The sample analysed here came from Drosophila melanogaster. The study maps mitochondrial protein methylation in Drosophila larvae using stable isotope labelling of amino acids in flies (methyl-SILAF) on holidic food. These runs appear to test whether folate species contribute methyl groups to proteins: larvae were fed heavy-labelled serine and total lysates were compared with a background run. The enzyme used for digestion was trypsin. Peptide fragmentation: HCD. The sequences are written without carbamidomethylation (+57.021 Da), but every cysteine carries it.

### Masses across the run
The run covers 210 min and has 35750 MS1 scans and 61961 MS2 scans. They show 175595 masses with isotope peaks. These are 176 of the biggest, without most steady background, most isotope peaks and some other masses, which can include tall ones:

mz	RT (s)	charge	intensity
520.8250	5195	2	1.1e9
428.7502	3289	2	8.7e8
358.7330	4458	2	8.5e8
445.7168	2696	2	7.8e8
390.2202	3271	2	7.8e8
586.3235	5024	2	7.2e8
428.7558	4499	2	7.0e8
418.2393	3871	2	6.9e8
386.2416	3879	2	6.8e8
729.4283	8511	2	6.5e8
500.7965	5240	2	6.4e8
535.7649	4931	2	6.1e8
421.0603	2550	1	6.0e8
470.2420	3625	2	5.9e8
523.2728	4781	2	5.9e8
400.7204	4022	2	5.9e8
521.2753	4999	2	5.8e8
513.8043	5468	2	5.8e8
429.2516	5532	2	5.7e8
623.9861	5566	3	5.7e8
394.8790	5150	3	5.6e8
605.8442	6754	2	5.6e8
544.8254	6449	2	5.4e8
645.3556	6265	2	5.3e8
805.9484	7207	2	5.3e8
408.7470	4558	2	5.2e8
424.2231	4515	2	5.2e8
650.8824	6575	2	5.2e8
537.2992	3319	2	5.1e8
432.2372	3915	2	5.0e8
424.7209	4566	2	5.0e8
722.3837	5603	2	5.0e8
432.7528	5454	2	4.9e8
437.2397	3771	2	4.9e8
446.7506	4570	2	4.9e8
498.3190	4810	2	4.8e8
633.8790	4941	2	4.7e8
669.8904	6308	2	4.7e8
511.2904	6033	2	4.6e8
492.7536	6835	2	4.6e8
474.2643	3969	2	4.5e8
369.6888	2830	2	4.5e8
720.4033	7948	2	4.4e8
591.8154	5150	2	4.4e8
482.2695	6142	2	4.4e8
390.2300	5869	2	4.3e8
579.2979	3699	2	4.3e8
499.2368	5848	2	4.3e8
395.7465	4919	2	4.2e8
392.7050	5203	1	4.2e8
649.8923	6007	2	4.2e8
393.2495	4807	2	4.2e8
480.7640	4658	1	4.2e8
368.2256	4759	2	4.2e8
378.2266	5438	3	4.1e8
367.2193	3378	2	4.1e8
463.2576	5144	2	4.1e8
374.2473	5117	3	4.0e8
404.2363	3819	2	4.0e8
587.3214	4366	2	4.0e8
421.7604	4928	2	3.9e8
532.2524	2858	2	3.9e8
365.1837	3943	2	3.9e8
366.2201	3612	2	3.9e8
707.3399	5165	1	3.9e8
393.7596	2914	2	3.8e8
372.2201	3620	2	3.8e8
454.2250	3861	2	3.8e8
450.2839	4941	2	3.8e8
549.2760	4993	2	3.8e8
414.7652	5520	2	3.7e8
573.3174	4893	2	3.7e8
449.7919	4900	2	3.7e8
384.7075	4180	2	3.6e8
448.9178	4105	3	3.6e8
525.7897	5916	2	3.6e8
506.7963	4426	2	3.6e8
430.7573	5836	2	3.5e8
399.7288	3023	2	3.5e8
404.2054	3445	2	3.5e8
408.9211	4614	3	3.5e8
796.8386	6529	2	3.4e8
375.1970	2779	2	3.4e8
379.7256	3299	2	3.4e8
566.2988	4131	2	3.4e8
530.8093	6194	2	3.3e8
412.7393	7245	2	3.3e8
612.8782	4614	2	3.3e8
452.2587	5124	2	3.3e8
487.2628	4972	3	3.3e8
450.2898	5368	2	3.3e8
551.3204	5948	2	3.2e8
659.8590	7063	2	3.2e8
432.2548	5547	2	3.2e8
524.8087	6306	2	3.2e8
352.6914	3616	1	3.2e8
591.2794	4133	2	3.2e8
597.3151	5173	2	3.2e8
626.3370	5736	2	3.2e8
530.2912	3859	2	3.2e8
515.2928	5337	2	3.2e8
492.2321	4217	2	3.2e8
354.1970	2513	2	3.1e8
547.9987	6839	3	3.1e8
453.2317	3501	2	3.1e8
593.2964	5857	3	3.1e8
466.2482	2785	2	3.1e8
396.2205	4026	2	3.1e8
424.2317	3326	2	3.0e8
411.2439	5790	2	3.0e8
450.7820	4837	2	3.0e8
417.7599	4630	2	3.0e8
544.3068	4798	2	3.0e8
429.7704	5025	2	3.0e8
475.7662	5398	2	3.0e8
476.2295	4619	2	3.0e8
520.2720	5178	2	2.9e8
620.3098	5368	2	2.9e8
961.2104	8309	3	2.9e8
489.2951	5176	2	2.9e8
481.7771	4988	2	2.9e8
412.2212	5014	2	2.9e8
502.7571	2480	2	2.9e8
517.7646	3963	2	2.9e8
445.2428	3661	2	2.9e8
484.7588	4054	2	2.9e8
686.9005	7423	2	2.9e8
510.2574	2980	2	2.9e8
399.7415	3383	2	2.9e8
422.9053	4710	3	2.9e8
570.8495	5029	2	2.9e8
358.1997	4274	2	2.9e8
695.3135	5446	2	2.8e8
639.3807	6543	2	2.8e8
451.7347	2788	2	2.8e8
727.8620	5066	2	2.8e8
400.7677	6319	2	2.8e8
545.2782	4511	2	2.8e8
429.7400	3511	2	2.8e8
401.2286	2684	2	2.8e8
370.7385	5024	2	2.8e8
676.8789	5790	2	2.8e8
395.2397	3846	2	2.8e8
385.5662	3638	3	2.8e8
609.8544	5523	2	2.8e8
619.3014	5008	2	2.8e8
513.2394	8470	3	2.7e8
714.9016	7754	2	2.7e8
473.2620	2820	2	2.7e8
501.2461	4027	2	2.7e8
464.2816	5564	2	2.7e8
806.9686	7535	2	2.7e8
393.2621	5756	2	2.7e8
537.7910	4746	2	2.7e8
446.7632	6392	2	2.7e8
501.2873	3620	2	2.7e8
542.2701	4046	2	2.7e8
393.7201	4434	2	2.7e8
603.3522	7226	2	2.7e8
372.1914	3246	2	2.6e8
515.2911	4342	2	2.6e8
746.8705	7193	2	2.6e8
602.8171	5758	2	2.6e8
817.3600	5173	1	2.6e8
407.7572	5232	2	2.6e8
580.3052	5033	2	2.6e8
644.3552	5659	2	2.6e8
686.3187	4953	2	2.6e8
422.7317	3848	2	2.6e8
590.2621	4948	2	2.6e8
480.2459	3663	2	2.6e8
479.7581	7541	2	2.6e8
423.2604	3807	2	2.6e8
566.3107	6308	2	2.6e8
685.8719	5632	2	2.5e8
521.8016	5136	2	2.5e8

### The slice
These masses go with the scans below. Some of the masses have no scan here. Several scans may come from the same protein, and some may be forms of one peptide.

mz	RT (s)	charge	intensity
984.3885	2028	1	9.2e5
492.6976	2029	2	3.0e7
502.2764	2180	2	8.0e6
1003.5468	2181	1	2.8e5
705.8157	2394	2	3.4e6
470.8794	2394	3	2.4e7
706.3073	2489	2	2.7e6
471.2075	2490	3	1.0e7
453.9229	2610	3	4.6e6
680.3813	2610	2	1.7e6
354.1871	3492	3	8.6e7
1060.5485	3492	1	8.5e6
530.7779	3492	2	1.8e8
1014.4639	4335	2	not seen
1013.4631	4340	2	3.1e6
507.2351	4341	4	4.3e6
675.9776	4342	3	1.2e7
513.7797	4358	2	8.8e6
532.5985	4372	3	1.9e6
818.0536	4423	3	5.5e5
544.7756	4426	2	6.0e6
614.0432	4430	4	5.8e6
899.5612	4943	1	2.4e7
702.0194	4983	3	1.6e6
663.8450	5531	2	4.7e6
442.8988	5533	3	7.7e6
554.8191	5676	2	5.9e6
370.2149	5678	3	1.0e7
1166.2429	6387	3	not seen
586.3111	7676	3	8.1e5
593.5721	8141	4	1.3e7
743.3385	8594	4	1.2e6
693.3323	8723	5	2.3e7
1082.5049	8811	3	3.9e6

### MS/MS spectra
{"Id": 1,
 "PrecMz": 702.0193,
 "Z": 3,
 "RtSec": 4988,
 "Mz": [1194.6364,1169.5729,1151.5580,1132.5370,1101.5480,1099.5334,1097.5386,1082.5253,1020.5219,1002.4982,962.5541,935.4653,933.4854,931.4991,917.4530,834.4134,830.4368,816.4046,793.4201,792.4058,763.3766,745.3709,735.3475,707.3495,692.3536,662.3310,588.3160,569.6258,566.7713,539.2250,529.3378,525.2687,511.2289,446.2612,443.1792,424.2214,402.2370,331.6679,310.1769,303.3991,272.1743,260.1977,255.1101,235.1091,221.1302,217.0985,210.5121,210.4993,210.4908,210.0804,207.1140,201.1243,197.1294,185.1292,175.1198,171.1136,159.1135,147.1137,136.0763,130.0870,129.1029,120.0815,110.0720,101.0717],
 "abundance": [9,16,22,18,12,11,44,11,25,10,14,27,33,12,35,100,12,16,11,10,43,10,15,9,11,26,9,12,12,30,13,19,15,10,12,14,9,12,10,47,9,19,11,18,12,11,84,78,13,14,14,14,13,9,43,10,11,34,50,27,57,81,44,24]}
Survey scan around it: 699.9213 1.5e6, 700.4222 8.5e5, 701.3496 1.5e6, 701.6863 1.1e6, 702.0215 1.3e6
Assignment: GSQEHPVVTFSVATHTNYK picked at isotope +2 99%
Marked peaks: 147.1137 is y_1; 310.1769 is y_2; 424.2214 is y_3; 525.2687 is y_4; 662.3310 is y_5; 331.6679 is y_5^2; 763.3766 is y_6; 933.4854 is y_8; 1020.5219 is y_9; 539.2250 is b_5; 735.3475 is b_7; 834.4134 is b_8; 935.4653 is b_9; 1082.5253 is b_10; 1169.5729 is b_11; 129.1029 is y_1-H2O; 130.0870 is y_1-NH3; 745.3709 is y_6-H2O; 1002.4982 is y_9-H2O; 255.1101 is b_3-H2O; 816.4046 is b_8-H2O; 917.4530 is b_9-H2O; 1151.5580 is b_11-H2O; 511.2289 is a_5; 707.3495 is a_7; 171.1136 is int. VA; 197.1294 is int. PV; 201.1243 is int. VT; 207.1140 is int. FS-CO; 217.0985 is int. FS-H2O; 235.1091 is int. FS; 101.0717 is imm. Q; 110.0720 is imm. H; 120.0815 is imm. F; 136.0763 is imm. Y

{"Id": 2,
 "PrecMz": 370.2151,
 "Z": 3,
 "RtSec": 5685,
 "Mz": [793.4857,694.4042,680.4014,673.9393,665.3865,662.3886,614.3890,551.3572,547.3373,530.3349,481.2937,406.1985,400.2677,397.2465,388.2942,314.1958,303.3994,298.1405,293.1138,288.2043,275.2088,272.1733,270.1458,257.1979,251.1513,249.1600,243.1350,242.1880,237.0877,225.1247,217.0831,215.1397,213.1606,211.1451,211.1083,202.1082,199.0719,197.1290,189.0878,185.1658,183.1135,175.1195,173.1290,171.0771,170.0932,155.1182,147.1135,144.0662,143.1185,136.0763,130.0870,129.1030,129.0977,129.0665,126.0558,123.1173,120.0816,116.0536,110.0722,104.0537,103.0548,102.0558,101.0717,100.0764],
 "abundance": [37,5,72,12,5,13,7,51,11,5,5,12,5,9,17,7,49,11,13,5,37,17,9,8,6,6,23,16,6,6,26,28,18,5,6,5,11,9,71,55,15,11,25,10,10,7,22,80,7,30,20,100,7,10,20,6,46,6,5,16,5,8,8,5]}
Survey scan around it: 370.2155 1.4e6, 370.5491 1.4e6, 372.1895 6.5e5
Assignment: DTVLEYLKK 99%
Marked peaks: 147.1135 is y_1; 275.2088 is y_2; 388.2942 is y_3; 551.3572 is y_4; 680.4014 is y_5; 793.4857 is y_6; 397.2465 is y_6^2; 217.0831 is b_2; 129.1030 is y_1-H2O; 130.0870 is y_1-NH3; 257.1979 is y_2-H2O; 662.3886 is y_5-H2O; 199.0719 is b_2-H2O; 298.1405 is b_3-H2O; 189.0878 is a_2; 406.1985 is int. LEY; 102.0558 is imm. E; 136.0763 is imm. Y

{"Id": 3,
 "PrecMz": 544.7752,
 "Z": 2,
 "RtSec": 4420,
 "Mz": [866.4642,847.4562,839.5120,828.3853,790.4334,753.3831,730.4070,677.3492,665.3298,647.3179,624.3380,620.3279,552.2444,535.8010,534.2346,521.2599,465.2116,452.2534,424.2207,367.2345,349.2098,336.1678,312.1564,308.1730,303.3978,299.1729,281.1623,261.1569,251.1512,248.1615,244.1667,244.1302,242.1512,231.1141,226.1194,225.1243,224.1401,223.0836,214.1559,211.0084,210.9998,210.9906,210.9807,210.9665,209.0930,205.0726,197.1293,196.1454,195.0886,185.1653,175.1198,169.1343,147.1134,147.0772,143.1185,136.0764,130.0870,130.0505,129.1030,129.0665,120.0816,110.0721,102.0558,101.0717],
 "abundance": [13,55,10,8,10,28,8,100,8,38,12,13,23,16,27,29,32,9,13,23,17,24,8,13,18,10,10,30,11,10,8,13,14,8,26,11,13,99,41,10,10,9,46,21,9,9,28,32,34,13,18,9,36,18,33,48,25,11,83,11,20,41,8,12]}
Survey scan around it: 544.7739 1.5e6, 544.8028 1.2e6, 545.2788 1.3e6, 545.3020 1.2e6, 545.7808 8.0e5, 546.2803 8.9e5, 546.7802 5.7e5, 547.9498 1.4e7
Assignment: [Formyl]-GHIESLYNK 90%
Marked peaks: 147.1134 is y_1; 261.1569 is y_2; 424.2207 is y_3; 624.3380 is y_5; 753.3831 is y_6; 866.4642 is y_7; 223.0836 is b_2; 336.1678 is b_3; 465.2116 is b_4; 552.2444 is b_5; 665.3298 is b_6; 828.3853 is b_7; 129.1030 is y_1-H2O; 130.0870 is y_1-NH3; 244.1302 is y_2-NH3; 205.0726 is b_2-H2O; 534.2346 is b_5-H2O; 647.3179 is b_6-H2O; 195.0886 is a_2; 308.1730 is a_3; 102.0558 is imm. E; 110.0721 is imm. H; 136.0764 is imm. Y

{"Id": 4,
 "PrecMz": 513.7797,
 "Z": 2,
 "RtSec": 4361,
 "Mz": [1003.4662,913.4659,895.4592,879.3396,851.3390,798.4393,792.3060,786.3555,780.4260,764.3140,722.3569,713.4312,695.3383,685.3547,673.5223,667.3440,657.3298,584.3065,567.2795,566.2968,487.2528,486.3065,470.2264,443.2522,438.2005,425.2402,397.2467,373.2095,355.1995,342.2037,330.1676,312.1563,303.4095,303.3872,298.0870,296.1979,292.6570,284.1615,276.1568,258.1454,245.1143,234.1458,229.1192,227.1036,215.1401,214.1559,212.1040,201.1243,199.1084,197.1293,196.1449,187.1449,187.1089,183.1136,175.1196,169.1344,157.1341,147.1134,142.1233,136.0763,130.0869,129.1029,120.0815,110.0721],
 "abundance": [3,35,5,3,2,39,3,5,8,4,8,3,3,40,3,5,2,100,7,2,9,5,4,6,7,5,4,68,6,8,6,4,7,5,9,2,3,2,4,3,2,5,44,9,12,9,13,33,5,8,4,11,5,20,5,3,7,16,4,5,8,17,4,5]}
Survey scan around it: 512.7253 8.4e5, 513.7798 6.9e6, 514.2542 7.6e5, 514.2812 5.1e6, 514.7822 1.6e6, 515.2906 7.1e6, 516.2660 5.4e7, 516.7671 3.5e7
Assignment: LDLTPNPEK 99%
Marked peaks: 147.1134 is y_1; 276.1568 is y_2; 373.2095 is y_3; 487.2528 is y_4; 584.3065 is y_5; 292.6570 is y_5^2; 685.3547 is y_6; 798.4393 is y_7; 913.4659 is y_8; 229.1192 is b_2; 342.2037 is b_3; 443.2522 is b_4; 129.1029 is y_1-H2O; 130.0869 is y_1-NH3; 258.1454 is y_2-H2O; 355.1995 is y_3-H2O; 470.2264 is y_4-NH3; 566.2968 is y_5-H2O; 567.2795 is y_5-NH3; 667.3440 is y_6-H2O; 780.4260 is y_7-H2O; 895.4592 is y_8-H2O; 425.2402 is b_4-H2O; 201.1243 is a_2; 187.1449 is int. LT-CO; 197.1293 is int. LT-H2O; 199.1084 is int. TP; 212.1040 is int. PN; 215.1401 is int. LT; 227.1036 is int. PE; 312.1563 is int. DLT-H2O; 330.1676 is int. DLT; 438.2005 is int. PNPE

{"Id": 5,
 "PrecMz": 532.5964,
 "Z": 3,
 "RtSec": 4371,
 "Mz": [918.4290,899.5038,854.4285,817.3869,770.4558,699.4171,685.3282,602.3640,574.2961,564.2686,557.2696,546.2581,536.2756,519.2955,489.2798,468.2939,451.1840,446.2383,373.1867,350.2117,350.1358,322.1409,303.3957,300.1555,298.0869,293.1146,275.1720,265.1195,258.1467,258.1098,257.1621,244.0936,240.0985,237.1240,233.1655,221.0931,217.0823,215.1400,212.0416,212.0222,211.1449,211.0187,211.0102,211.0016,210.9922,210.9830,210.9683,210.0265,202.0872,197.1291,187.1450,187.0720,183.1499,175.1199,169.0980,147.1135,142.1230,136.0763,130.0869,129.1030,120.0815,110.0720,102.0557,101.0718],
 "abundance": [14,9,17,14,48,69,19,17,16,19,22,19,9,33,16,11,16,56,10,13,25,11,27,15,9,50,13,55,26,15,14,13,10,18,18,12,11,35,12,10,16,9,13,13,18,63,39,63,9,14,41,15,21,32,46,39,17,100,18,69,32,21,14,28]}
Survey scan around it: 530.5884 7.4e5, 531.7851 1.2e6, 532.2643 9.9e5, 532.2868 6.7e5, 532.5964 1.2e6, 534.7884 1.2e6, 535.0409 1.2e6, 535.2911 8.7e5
Assignment: ITYGEITDQQGNQK picked at isotope +1 99%
Marked peaks: 147.1135 is y_1; 275.1720 is y_2; 446.2383 is y_4; 574.2961 is y_5; 817.3869 is y_7; 918.4290 is y_8; 215.1400 is b_2; 564.2686 is b_5; 129.1030 is y_1-H2O; 130.0869 is y_1-NH3; 257.1621 is y_2-H2O; 258.1467 is y_2-NH3; 557.2696 is y_5-NH3; 685.3282 is y_6-NH3; 197.1291 is b_2-H2O; 546.2581 is b_5-H2O; 187.1450 is a_2; 350.2117 is a_3; 536.2756 is a_5; 300.1555 is int. GEI; 322.1409 is int. TYG; 350.1358 is int. YGE; 451.1840 is int. TYGE; 101.0718 is imm. Q; 102.0557 is imm. E; 136.0763 is imm. Y

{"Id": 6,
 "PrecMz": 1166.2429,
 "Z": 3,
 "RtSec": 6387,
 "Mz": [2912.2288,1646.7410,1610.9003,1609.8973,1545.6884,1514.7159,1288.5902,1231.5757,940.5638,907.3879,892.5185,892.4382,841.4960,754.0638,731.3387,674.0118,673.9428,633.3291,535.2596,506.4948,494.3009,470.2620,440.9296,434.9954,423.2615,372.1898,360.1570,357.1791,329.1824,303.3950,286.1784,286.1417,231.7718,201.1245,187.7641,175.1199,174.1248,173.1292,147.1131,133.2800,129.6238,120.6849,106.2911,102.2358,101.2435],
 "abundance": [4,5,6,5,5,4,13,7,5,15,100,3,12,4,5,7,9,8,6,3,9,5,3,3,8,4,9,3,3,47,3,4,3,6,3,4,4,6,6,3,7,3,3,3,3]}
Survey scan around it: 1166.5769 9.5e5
Assignment: unknown

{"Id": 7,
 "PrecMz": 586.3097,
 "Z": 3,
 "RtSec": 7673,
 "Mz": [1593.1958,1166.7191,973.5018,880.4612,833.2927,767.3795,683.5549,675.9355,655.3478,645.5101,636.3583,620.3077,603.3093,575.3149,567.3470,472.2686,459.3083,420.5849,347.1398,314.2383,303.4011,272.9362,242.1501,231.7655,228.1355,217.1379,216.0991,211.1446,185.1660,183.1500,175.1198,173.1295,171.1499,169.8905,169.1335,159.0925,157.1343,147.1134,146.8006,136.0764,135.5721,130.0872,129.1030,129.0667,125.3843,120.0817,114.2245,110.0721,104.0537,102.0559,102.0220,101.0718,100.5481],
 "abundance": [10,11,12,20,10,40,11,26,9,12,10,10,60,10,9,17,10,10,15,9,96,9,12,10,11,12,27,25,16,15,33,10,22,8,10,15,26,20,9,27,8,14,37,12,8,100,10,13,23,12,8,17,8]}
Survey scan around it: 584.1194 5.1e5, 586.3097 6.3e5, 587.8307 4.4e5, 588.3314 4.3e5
Assignment: unidentified

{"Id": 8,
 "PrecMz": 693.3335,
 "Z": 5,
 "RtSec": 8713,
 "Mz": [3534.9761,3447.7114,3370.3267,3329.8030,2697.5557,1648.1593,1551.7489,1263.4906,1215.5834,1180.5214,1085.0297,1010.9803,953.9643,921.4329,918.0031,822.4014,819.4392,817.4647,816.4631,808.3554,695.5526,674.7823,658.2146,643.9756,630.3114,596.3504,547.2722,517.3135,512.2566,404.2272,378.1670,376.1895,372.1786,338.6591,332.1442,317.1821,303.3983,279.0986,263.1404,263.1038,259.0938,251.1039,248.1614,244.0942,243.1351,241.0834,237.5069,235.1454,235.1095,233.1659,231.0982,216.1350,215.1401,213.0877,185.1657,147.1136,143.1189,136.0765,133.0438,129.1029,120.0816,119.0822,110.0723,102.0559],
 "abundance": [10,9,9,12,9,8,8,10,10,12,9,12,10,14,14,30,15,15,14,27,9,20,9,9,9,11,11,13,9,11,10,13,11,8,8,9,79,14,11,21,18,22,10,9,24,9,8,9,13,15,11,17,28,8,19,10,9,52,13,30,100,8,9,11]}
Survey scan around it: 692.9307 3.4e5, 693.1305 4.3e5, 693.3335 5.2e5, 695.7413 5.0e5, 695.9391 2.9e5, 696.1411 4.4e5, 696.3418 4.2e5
Assignment: SKTTETCIEELFDYVAELDHCVSHSLFTK picked at isotope +3 90%
Marked peaks: 147.1136 is y_1; 248.1614 is y_2; 819.4392 is y_7; 1215.5834 is y_10; 822.4014 is y_14^2; 1010.9803 is y_17^2; 216.1350 is b_2; 317.1821 is b_3; 547.2722 is b_5; 808.3554 is b_7; 921.4329 is b_8; 129.1029 is y_1-H2O; 630.3114 is b_6-H2O; 332.1442 is int. TTE; 372.1786 is int. IEE; 376.1895 is int. LFD; 378.1670 is int. DYV; 102.0559 is imm. E; 110.0723 is imm. H; 120.0816 is imm. F; 133.0438 is imm. C(cam); 136.0765 is imm. Y

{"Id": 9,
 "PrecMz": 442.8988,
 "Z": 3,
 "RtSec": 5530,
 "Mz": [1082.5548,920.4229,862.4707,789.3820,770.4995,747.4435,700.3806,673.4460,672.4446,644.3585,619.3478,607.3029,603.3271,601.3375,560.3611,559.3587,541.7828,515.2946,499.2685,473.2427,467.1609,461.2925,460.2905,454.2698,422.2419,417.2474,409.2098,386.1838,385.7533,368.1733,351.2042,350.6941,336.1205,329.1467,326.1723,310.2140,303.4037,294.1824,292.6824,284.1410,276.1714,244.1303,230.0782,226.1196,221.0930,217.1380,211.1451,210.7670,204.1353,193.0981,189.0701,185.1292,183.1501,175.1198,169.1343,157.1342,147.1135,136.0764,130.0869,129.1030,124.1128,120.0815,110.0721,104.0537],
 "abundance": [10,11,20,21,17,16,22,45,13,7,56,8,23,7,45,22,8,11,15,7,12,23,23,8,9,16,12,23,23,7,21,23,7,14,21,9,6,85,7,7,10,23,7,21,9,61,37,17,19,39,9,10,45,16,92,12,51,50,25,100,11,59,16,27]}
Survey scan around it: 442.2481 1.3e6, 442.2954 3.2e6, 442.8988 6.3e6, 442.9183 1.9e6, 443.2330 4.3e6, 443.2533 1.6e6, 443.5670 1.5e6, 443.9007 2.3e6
Assignment: IMGYDKPIDFK 99%
Marked peaks: 147.1135 is y_1; 294.1824 is y_2; 409.2098 is y_3; 619.3478 is y_5; 747.4435 is y_6; 862.4707 is y_7; 1082.5548 is y_9; 541.7828 is y_9^2; 607.3029 is y_10^2; 129.1030 is y_1-H2O; 130.0869 is y_1-NH3; 276.1714 is y_2-H2O; 601.3375 is y_5-H2O; 284.1410 is b_3-H2O; 217.1380 is a_2; 326.1723 is int. PID; 336.1205 is int. GYD; 454.2698 is int. DKPI; 467.1609 is int. MGYD; 473.2427 is int. PIDF; 104.0537 is imm. M; 120.0815 is imm. F; 136.0764 is imm. Y

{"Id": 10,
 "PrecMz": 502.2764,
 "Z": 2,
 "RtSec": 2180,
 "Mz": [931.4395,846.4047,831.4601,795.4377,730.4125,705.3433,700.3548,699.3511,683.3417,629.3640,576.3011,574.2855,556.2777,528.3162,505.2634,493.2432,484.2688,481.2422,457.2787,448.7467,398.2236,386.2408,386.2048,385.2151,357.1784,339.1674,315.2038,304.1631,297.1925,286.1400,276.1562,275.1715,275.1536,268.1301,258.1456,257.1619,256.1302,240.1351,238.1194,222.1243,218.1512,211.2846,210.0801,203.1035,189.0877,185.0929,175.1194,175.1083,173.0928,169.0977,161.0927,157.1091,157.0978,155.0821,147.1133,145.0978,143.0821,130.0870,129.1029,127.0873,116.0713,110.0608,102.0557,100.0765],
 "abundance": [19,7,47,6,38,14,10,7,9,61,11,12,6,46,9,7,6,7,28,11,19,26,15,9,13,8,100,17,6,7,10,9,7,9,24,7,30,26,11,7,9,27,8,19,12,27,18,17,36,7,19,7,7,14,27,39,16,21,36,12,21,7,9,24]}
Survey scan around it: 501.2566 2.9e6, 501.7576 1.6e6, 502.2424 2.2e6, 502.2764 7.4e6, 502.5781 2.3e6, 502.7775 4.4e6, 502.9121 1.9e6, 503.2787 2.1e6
Assignment: ATTTTAAAPAK 99%
Marked peaks: 147.1133 is y_1; 218.1512 is y_2; 315.2038 is y_3; 386.2408 is y_4; 457.2787 is y_5; 528.3162 is y_6; 629.3640 is y_7; 730.4125 is y_8; 831.4601 is y_9; 173.0928 is b_2; 129.1029 is y_1-H2O; 130.0870 is y_1-NH3; 297.1925 is y_3-H2O; 155.0821 is b_2-H2O; 256.1302 is b_3-H2O; 357.1784 is b_4-H2O; 145.0978 is a_2; 143.0821 is int. AA; 169.0977 is int. AP; 175.1083 is int. TT-CO; 185.0929 is int. TT-H2O; 203.1035 is int. TT; 240.1351 is int. AAP

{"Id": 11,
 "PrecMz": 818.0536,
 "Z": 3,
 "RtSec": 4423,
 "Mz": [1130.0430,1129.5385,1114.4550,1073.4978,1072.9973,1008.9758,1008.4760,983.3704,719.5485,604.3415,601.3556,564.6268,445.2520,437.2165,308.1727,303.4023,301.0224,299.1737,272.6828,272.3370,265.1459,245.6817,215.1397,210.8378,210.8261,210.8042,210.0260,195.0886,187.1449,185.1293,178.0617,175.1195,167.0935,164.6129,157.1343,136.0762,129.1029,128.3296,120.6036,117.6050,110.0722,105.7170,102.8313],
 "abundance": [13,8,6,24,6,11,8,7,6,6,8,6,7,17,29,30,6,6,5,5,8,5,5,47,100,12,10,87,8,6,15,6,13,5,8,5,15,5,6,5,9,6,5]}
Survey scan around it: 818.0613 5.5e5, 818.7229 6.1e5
Assignment: GHIESLYNKYQECNDRVNGR 90%
Marked peaks: 175.1195 is y_1; 445.2520 is y_4; 601.3556 is y_5; 1008.4760 is y_16^2; 1072.9973 is y_17^2; 1129.5385 is y_18^2; 195.0886 is b_2; 308.1727 is b_3; 437.2165 is b_4; 167.0935 is a_2; 110.0722 is imm. H; 136.0762 is imm. Y; 1008.9758 is y_16^2 M+1; 1130.0430 is y_18^2 M+1

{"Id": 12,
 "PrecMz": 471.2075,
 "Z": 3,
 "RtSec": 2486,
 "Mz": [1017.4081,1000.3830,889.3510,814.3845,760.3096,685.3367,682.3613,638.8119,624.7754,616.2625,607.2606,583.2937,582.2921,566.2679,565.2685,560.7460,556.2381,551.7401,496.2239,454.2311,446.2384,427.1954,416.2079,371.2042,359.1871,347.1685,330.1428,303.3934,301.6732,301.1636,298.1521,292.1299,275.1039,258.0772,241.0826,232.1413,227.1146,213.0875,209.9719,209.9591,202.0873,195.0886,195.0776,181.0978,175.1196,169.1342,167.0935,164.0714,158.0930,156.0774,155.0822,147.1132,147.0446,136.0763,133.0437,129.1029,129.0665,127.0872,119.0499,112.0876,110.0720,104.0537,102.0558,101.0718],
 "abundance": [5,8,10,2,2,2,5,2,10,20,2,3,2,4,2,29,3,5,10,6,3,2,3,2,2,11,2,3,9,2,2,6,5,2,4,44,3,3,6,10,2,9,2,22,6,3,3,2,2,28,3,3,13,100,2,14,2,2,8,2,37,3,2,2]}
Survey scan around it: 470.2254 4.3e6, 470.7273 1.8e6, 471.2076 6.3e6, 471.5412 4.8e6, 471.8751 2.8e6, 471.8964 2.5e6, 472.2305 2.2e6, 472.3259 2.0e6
Assignment: YQECNDRVN[Deamidated]GR 99%
Marked peaks: 175.1196 is y_1; 232.1413 is y_2; 347.1685 is y_3; 446.2384 is y_4; 301.6732 is y_5^2; 359.1871 is y_6^2; 416.2079 is y_7^2; 496.2239 is y_8^2; 560.7460 is y_9^2; 624.7754 is y_10^2; 292.1299 is b_2; 158.0930 is y_1-NH3; 330.1428 is y_3-NH3; 814.3845 is y_7-NH3; 551.7401 is y_9-H2O^2; 616.2625 is y_10-NH3^2; 275.1039 is b_2-NH3; 371.2042 is int. DRV; 101.0718 is imm. Q; 102.0558 is imm. E; 112.0876 is imm. R-NH3; 133.0437 is imm. C(cam); 136.0763 is imm. Y

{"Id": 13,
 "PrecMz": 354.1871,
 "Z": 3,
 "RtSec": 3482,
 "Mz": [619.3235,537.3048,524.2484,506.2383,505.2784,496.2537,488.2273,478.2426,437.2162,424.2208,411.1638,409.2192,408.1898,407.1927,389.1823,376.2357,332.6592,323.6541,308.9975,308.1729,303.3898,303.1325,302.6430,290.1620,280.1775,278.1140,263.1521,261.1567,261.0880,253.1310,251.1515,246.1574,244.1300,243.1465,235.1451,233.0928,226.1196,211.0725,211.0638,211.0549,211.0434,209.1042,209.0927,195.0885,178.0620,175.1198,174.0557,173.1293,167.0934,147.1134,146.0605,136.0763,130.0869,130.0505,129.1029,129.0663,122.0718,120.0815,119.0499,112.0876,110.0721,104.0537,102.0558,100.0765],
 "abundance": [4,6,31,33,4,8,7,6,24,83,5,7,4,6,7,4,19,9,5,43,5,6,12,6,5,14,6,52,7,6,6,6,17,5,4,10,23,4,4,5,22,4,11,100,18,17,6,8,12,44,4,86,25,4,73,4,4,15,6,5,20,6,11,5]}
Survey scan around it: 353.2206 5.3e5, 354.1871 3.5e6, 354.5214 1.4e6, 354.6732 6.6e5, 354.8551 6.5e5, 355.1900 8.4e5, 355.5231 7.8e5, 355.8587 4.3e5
Relative to scan 3, the neutral mass is about 28.00 Da lighter. The peaks in common include that scan's y_1, y_2 and y_3. Shifted by that mass: scan 3's b_2 to 195.0885, b_3 to 308.1729, b_4 to 437.2162, b_5 to 524.2484.
Assignment: GHIESLYNK 99%
Marked peaks: 147.1134 is y_1; 261.1567 is y_2; 424.2208 is y_3; 537.3048 is y_4; 195.0885 is b_2; 308.1729 is b_3; 437.2162 is b_4; 524.2484 is b_5; 129.1029 is y_1-H2O; 130.0869 is y_1-NH3; 243.1465 is y_2-H2O; 244.1300 is y_2-NH3; 407.1927 is y_3-NH3; 290.1620 is b_3-H2O; 506.2383 is b_5-H2O; 619.3235 is b_6-H2O; 167.0934 is a_2; 280.1775 is a_3; 409.2192 is a_4; 496.2537 is a_5; 251.1515 is int. HI; 278.1140 is int. YN; 102.0558 is imm. E; 110.0721 is imm. H; 136.0763 is imm. Y

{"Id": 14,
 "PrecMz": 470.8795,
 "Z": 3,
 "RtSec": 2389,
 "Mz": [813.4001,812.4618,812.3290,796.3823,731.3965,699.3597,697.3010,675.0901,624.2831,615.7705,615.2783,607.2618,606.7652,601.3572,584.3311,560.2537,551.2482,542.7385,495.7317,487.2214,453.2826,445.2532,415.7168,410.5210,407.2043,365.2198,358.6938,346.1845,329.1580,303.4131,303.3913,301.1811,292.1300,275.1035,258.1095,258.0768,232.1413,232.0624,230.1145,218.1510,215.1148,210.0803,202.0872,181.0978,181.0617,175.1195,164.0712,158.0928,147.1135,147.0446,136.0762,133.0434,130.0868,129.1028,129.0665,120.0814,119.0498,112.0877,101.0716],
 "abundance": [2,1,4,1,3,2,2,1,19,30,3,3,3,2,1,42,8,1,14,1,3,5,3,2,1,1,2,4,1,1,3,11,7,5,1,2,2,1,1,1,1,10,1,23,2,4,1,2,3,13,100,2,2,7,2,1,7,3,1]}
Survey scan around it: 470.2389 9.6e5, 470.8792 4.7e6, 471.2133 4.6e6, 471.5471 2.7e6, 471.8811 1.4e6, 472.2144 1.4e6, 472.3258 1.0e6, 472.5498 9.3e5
Compared with scan 12, the neutral mass is about 0.98 Da lighter. The peaks in common include scan 12's b_2, y_1 and y_2. Moved by the same mass, divided by the ion's charge: that scan's y_3 to 346.1845, y_4 to 445.2532, y_5^2 to 301.1811, y_6^2 to 358.6938, y_7^2 to 415.7168.
Assignment: YQECNDRVNGR 99%
Marked peaks: 175.1195 is y_1; 232.1413 is y_2; 346.1845 is y_3; 445.2532 is y_4; 601.3572 is y_5; 301.1811 is y_5^2; 358.6938 is y_6^2; 415.7168 is y_7^2; 495.7317 is y_8^2; 560.2537 is y_9^2; 624.2831 is y_10^2; 292.1300 is b_2; 158.0928 is y_1-NH3; 215.1148 is y_2-NH3; 329.1580 is y_3-NH3; 584.3311 is y_5-NH3; 699.3597 is y_6-NH3; 813.4001 is y_7-NH3; 407.2043 is y_7-NH3^2; 487.2214 is y_8-NH3^2; 551.2482 is y_9-H2O^2; 615.2783 is y_10-H2O^2; 615.7705 is y_10-NH3^2; 275.1035 is b_2-NH3; 230.1145 is int. QE-CO; 258.1095 is int. QE; 101.0716 is imm. Q; 112.0877 is imm. R-NH3; 133.0434 is imm. C(cam); 136.0762 is imm. Y

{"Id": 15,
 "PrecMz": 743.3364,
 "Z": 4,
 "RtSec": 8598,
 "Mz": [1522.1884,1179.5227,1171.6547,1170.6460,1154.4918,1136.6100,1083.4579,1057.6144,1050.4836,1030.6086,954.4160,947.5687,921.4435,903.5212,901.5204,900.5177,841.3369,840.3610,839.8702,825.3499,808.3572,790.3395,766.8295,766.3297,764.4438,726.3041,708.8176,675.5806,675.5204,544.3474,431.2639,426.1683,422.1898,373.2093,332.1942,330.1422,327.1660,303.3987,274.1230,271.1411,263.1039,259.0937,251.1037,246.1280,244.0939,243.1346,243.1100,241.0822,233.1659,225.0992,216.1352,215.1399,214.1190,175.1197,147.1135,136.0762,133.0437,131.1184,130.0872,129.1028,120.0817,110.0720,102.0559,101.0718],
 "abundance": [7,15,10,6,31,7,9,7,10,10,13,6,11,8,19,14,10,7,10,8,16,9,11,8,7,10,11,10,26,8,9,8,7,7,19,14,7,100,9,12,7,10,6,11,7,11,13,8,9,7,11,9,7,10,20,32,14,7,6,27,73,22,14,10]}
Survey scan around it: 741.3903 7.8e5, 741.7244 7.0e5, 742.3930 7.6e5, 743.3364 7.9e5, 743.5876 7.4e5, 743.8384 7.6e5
Assignment: SKTTETCIEELFDYVAELDHCVSHS 99%
Marked peaks: 243.1100 is y_2; 330.1422 is y_3; 726.3041 is y_6; 841.3369 is y_7; 954.4160 is y_8; 1083.4579 is y_9; 1154.4918 is y_10; 708.8176 is y_12^2; 766.3297 is y_13^2; 839.8702 is y_14^2; 216.1352 is b_2; 808.3572 is b_7; 921.4435 is b_8; 1050.4836 is b_9; 1179.5227 is b_10; 225.0992 is y_2-H2O; 790.3395 is b_7-H2O; 426.1683 is int. FDY; 102.0559 is imm. E; 110.0720 is imm. H; 120.0817 is imm. F; 133.0437 is imm. C(cam); 136.0762 is imm. Y; 766.8295 is y_13^2 M+1

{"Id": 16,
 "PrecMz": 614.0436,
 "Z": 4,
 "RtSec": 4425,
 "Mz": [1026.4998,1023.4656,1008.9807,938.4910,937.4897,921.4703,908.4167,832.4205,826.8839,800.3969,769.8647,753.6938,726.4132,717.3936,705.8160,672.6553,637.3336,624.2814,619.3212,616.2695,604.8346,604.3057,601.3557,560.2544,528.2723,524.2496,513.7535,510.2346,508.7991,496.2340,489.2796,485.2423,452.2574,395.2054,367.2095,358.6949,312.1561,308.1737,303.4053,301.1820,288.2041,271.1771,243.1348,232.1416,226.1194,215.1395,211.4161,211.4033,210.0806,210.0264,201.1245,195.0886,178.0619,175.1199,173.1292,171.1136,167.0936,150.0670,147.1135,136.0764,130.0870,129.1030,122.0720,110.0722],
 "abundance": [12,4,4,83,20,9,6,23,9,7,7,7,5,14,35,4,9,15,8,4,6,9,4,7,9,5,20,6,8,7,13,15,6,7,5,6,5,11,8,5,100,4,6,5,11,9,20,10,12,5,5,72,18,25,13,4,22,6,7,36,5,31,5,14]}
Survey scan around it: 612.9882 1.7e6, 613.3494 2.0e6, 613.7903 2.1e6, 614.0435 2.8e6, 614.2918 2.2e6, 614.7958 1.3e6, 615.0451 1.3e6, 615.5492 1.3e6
Assignment: GHIESLYNKYQECNDRVNGR picked at isotope +1 99%
Marked peaks: 175.1199 is y_1; 232.1416 is y_2; 601.3557 is y_5; 301.1820 is y_5^2; 201.1245 is y_5^3; 358.6949 is y_6^2; 560.2544 is y_9^2; 624.2814 is y_10^2; 705.8160 is y_11^2; 769.8647 is y_12^2; 826.8839 is y_13^2; 908.4167 is y_14^2; 672.6553 is y_16^3; 195.0886 is b_2; 308.1737 is b_3; 524.2496 is b_5; 637.3336 is b_6; 800.3969 is b_7; 619.3212 is b_6-H2O; 167.0936 is a_2; 110.0722 is imm. H; 136.0764 is imm. Y

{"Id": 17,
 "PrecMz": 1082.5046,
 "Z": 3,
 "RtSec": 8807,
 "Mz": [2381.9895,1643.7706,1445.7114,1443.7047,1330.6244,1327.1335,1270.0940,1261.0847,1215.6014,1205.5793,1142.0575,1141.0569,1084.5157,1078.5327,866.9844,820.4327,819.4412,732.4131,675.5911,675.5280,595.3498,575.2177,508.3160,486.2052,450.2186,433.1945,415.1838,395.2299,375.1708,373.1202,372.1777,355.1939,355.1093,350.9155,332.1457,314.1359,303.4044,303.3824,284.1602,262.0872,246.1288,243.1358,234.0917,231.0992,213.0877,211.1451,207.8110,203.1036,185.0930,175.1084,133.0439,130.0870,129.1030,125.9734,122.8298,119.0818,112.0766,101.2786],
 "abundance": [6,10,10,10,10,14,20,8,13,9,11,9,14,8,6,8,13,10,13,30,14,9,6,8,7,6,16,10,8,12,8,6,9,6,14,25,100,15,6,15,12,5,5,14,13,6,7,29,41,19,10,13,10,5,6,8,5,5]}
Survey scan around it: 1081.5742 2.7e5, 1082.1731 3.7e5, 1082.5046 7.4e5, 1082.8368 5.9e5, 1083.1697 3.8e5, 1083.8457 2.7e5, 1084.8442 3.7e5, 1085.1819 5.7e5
Assignment: TTETCIEELFDYVAELDHCVSHSLFTK picked at isotope +1 99%
Marked peaks: 395.2299 is y_3; 508.3160 is y_4; 595.3498 is y_5; 732.4131 is y_6; 819.4412 is y_7; 1078.5327 is y_9; 1215.6014 is y_10; 1330.6244 is y_11; 1443.7047 is y_12; 1084.5157 is y_18^2; 1141.0569 is y_19^2; 1205.5793 is y_20^2; 1270.0940 is y_21^2; 203.1036 is b_2; 332.1457 is b_3; 433.1945 is b_4; 129.1030 is y_1-H2O; 130.0870 is y_1-NH3; 1261.0847 is y_21-H2O^2; 185.0930 is b_2-H2O; 314.1359 is b_3-H2O; 415.1838 is b_4-H2O; 575.2177 is b_5-H2O; 175.1084 is a_2; 213.0877 is int. TE-H2O; 231.0992 is int. TE; 234.0917 is int. TC-CO; 243.1358 is int. IE; 262.0872 is int. TC; 372.1777 is int. IEE; 375.1708 is int. TCI; 133.0439 is imm. C(cam)

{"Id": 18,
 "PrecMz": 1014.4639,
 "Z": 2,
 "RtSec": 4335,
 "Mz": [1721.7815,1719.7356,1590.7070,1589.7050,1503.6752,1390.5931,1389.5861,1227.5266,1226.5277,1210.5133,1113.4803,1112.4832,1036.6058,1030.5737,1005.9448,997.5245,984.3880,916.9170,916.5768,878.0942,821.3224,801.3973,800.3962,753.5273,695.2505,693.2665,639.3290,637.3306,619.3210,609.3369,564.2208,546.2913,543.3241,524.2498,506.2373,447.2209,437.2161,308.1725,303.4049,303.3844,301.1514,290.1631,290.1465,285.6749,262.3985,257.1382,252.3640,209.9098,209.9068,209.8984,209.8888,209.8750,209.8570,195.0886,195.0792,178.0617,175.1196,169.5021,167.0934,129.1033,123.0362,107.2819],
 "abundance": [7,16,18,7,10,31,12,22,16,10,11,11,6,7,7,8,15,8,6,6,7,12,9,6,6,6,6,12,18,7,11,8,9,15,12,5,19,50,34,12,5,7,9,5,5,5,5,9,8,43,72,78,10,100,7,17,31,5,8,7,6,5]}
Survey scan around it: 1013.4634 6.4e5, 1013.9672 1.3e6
Assignment: GHIESLYN[Deamidated]KYQECNDR picked at isotope +1 75%; alternatively GHIESLYNKYQECNDR picked at isotope +2 10%
Marked peaks (top candidate): 175.1196 is y_1; 290.1465 is y_2; 564.2208 is y_4; 693.2665 is y_5; 821.3224 is y_6; 984.3880 is y_7; 1112.4832 is y_8; 1503.6752 is y_11; 1590.7070 is y_12; 1719.7356 is y_13; 916.9170 is y_14^2; 195.0886 is b_2; 308.1725 is b_3; 437.2161 is b_4; 524.2498 is b_5; 637.3306 is b_6; 800.3962 is b_7; 290.1631 is b_3-H2O; 506.2373 is b_5-H2O; 619.3210 is b_6-H2O; 167.0934 is a_2; 609.3369 is a_6; 801.3973 is b_7 M+1; 1113.4803 is y_8 M+1

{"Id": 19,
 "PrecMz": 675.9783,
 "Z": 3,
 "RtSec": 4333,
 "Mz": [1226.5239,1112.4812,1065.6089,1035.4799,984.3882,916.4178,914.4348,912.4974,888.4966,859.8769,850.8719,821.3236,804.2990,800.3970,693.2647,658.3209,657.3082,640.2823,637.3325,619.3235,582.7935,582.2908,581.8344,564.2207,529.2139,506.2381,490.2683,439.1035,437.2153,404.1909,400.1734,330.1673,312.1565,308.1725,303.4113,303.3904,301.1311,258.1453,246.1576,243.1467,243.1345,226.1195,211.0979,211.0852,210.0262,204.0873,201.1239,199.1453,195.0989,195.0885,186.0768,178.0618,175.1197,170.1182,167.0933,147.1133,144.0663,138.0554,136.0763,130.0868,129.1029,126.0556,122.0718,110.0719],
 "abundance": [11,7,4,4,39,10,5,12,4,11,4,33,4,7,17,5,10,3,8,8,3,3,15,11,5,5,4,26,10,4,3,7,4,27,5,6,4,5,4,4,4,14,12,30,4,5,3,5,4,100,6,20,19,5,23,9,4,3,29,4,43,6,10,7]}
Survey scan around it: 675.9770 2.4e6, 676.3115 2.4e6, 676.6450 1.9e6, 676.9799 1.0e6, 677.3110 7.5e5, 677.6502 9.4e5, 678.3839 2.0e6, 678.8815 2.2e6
Compared with scan 11, the neutral mass is about 426.23 Da lighter. Recurring here: that scan's b_2, b_3, b_4 and y_1. Shifted by that mass, divided by the ion's charge: that scan's y_17^2 to 859.8769 (y_13^2 here), y_18^2 to 916.4178 (y_14^2 here).
Assignment: GHIESLYNKYQECNDR 99%
Marked peaks: 175.1197 is y_1; 404.1909 is y_3; 564.2207 is y_4; 693.2647 is y_5; 821.3236 is y_6; 984.3882 is y_7; 1112.4812 is y_8; 1226.5239 is y_9; 859.8769 is y_13^2; 916.4178 is y_14^2; 195.0885 is b_2; 308.1725 is b_3; 437.2153 is b_4; 637.3325 is b_6; 800.3970 is b_7; 914.4348 is b_8; 804.2990 is y_6-NH3; 850.8719 is y_13-H2O^2; 506.2381 is b_5-H2O; 619.3235 is b_6-H2O; 658.3209 is b_11-H2O^2; 167.0933 is a_2; 201.1239 is int. SL; 243.1345 is int. IE; 243.1467 is int. NK; 312.1565 is int. IES-H2O; 330.1673 is int. IES; 110.0719 is imm. H; 136.0763 is imm. Y

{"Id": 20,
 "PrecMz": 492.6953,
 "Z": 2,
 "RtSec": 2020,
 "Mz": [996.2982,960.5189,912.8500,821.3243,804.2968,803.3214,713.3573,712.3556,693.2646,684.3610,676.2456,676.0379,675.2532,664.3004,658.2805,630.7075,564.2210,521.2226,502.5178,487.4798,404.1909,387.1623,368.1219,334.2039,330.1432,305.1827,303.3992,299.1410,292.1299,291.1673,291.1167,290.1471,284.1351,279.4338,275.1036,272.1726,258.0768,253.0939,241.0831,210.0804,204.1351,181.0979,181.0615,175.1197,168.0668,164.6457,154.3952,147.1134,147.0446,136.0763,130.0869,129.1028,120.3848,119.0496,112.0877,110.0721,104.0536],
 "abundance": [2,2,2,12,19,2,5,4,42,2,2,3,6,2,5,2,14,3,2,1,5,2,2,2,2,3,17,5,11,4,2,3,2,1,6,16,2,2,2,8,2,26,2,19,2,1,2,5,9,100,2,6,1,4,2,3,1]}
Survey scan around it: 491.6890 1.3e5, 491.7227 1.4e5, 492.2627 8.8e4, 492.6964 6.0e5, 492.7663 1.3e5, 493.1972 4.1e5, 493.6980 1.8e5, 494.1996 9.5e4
Relative to scan 19, this peptide measures about 1041.54 Da lighter. The peaks in common include scan 19's y_1, y_3, y_4, y_5 and y_6.
Assignment: YQECNDR 90%
Marked peaks: 175.1197 is y_1; 290.1471 is y_2; 404.1909 is y_3; 564.2210 is y_4; 693.2646 is y_5; 821.3243 is y_6; 292.1299 is b_2; 387.1623 is y_3-NH3; 675.2532 is y_5-H2O; 804.2968 is y_6-NH3; 275.1036 is b_2-NH3; 112.0877 is imm. R-NH3; 136.0763 is imm. Y

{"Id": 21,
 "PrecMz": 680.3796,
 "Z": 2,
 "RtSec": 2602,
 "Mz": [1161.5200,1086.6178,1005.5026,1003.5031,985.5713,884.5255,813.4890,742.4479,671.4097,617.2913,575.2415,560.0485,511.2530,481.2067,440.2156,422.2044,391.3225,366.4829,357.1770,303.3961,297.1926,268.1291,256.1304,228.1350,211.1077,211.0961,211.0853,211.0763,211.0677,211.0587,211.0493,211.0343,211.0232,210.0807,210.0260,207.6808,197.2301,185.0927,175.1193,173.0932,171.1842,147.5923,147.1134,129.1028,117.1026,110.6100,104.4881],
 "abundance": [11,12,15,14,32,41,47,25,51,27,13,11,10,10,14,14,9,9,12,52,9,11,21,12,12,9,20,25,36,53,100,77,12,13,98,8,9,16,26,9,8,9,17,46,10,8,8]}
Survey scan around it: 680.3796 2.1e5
Relative to scan 10, this peptide measures about 356.21 Da heavier. Shared peaks include that scan's b_2 and y_1. Moved by the same mass: scan 10's y_3 to 671.4097 (y_6 here), y_4 to 742.4479 (y_7 here), y_5 to 813.4890 (y_8 here), y_6 to 884.5255 (y_9 here), y_7 to 985.5713 (y_10 here).
Assignment: ATTTTAAAPAKVEK 99%
Marked peaks: 147.1134 is y_1; 671.4097 is y_6; 742.4479 is y_7; 813.4890 is y_8; 884.5255 is y_9; 985.5713 is y_10; 1086.6178 is y_11; 173.0932 is b_2; 129.1028 is y_1-H2O; 256.1304 is b_3-H2O; 357.1770 is b_4-H2O; 297.1926 is int. PAK

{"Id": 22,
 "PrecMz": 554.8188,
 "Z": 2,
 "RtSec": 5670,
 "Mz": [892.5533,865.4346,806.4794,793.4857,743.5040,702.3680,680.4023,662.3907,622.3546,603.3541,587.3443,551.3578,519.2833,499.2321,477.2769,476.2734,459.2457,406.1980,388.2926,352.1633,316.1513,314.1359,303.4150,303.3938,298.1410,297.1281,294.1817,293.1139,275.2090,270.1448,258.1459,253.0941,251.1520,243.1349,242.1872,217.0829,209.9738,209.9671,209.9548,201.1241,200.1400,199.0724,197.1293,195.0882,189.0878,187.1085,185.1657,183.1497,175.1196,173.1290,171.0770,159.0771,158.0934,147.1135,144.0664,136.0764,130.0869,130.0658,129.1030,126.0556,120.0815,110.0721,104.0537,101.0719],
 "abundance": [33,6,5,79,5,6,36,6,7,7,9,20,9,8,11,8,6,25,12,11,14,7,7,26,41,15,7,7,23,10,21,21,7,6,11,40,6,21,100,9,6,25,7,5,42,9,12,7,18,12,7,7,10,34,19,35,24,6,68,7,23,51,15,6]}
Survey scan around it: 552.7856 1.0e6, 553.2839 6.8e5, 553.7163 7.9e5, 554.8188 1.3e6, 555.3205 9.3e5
The same neutral mass as scan 2, at another charge and at about the same time. Shared peaks include that scan's b_2, y_1, y_2, y_3, y_4, y_5 and y_6.
Assignment: DTVLEYLKK 99%
Marked peaks: 147.1135 is y_1; 275.2090 is y_2; 388.2926 is y_3; 551.3578 is y_4; 680.4023 is y_5; 793.4857 is y_6; 892.5533 is y_7; 217.0829 is b_2; 316.1513 is b_3; 129.1030 is y_1-H2O; 130.0869 is y_1-NH3; 662.3907 is y_5-H2O; 199.0724 is b_2-H2O; 298.1410 is b_3-H2O; 189.0878 is a_2; 406.1980 is int. LEY; 519.2833 is int. LEYL; 136.0764 is imm. Y

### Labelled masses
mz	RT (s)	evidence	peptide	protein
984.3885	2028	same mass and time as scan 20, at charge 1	YQECNDR	RH21839p (D2NUK7)
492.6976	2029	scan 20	YQECNDR	RH21839p (D2NUK7)
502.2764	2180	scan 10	ATTTTAAAPAK	mtSSB
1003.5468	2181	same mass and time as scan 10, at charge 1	ATTTTAAAPAK	mtSSB
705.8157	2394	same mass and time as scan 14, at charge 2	YQECNDRVNGR	RH21839p (D2NUK7)
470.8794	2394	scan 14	YQECNDRVNGR	RH21839p (D2NUK7)
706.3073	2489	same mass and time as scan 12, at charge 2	YQECNDRVN[Deamidated]GR	RH21839p (D2NUK7)
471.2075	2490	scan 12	YQECNDRVN[Deamidated]GR	RH21839p (D2NUK7)
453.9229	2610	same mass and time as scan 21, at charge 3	ATTTTAAAPAKVEK	mtSSB
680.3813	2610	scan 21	ATTTTAAAPAKVEK	mtSSB
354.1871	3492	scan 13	GHIESLYNK	RH21839p (D2NUK7)
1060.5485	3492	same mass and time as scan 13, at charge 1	GHIESLYNK	RH21839p (D2NUK7)
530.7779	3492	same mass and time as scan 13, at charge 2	GHIESLYNK	RH21839p (D2NUK7)
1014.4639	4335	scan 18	GHIESLYN[Deamidated]KYQECNDR picked at isotope +1 (uncertain)	RH21839p (D2NUK7)
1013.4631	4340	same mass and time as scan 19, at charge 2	GHIESLYNKYQECNDR	RH21839p (D2NUK7)
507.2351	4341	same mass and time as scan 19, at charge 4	GHIESLYNKYQECNDR	RH21839p (D2NUK7)
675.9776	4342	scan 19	GHIESLYNKYQECNDR	RH21839p (D2NUK7)
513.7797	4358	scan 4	LDLTPNPEK	Tmem70
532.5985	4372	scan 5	ITYGEITDQQGNQK picked at isotope +1	mtSSB
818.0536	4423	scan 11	GHIESLYNKYQECNDRVNGR	RH21839p (D2NUK7)
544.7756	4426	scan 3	[Formyl]-GHIESLYNK	RH21839p (D2NUK7)
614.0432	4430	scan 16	GHIESLYNKYQECNDRVNGR picked at isotope +1	RH21839p (D2NUK7)
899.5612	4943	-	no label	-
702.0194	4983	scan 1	GSQEHPVVTFSVATHTNYK picked at isotope +2	mtSSB
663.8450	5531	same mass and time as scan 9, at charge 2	IMGYDKPIDFK	Tmem70
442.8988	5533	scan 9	IMGYDKPIDFK	Tmem70
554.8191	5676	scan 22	DTVLEYLKK	mtSSB
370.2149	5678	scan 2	DTVLEYLKK	mtSSB
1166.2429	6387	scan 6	no label	-
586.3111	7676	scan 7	no label	-
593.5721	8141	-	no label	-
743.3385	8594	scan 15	SKTTETCIEELFDYVAELDHCVSHS	RH21839p (D2NUK7)
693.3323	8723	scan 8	SKTTETCIEELFDYVAELDHCVSHSLFTK picked at isotope +3	RH21839p (D2NUK7)
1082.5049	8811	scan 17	TTETCIEELFDYVAELDHCVSHSLFTK picked at isotope +1	RH21839p (D2NUK7)

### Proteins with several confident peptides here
- Scans 1, 2, 5, 10, 21 and 22: 5 peptides of Single-stranded DNA-binding protein, mitochondrial (mtSSB, P54622). These scans cover residues 23-36, 55-73, 97-105 and 115-128 of its 146 residues.
- Scans 3, 8, 11, 12, 13, 14, 15, 16, 17, 18, 19 and 20: 8 peptides of RH21839p (CG41623-RA, D2NUK7). These scans cover residues 55-103 of its 105 residues.
- Scans 4 and 9: 2 peptides of Transmembrane protein 70 homolog, mitochondrial (Tmem70, Q95SS8). These scans cover residues 209-228 of its 236 residues.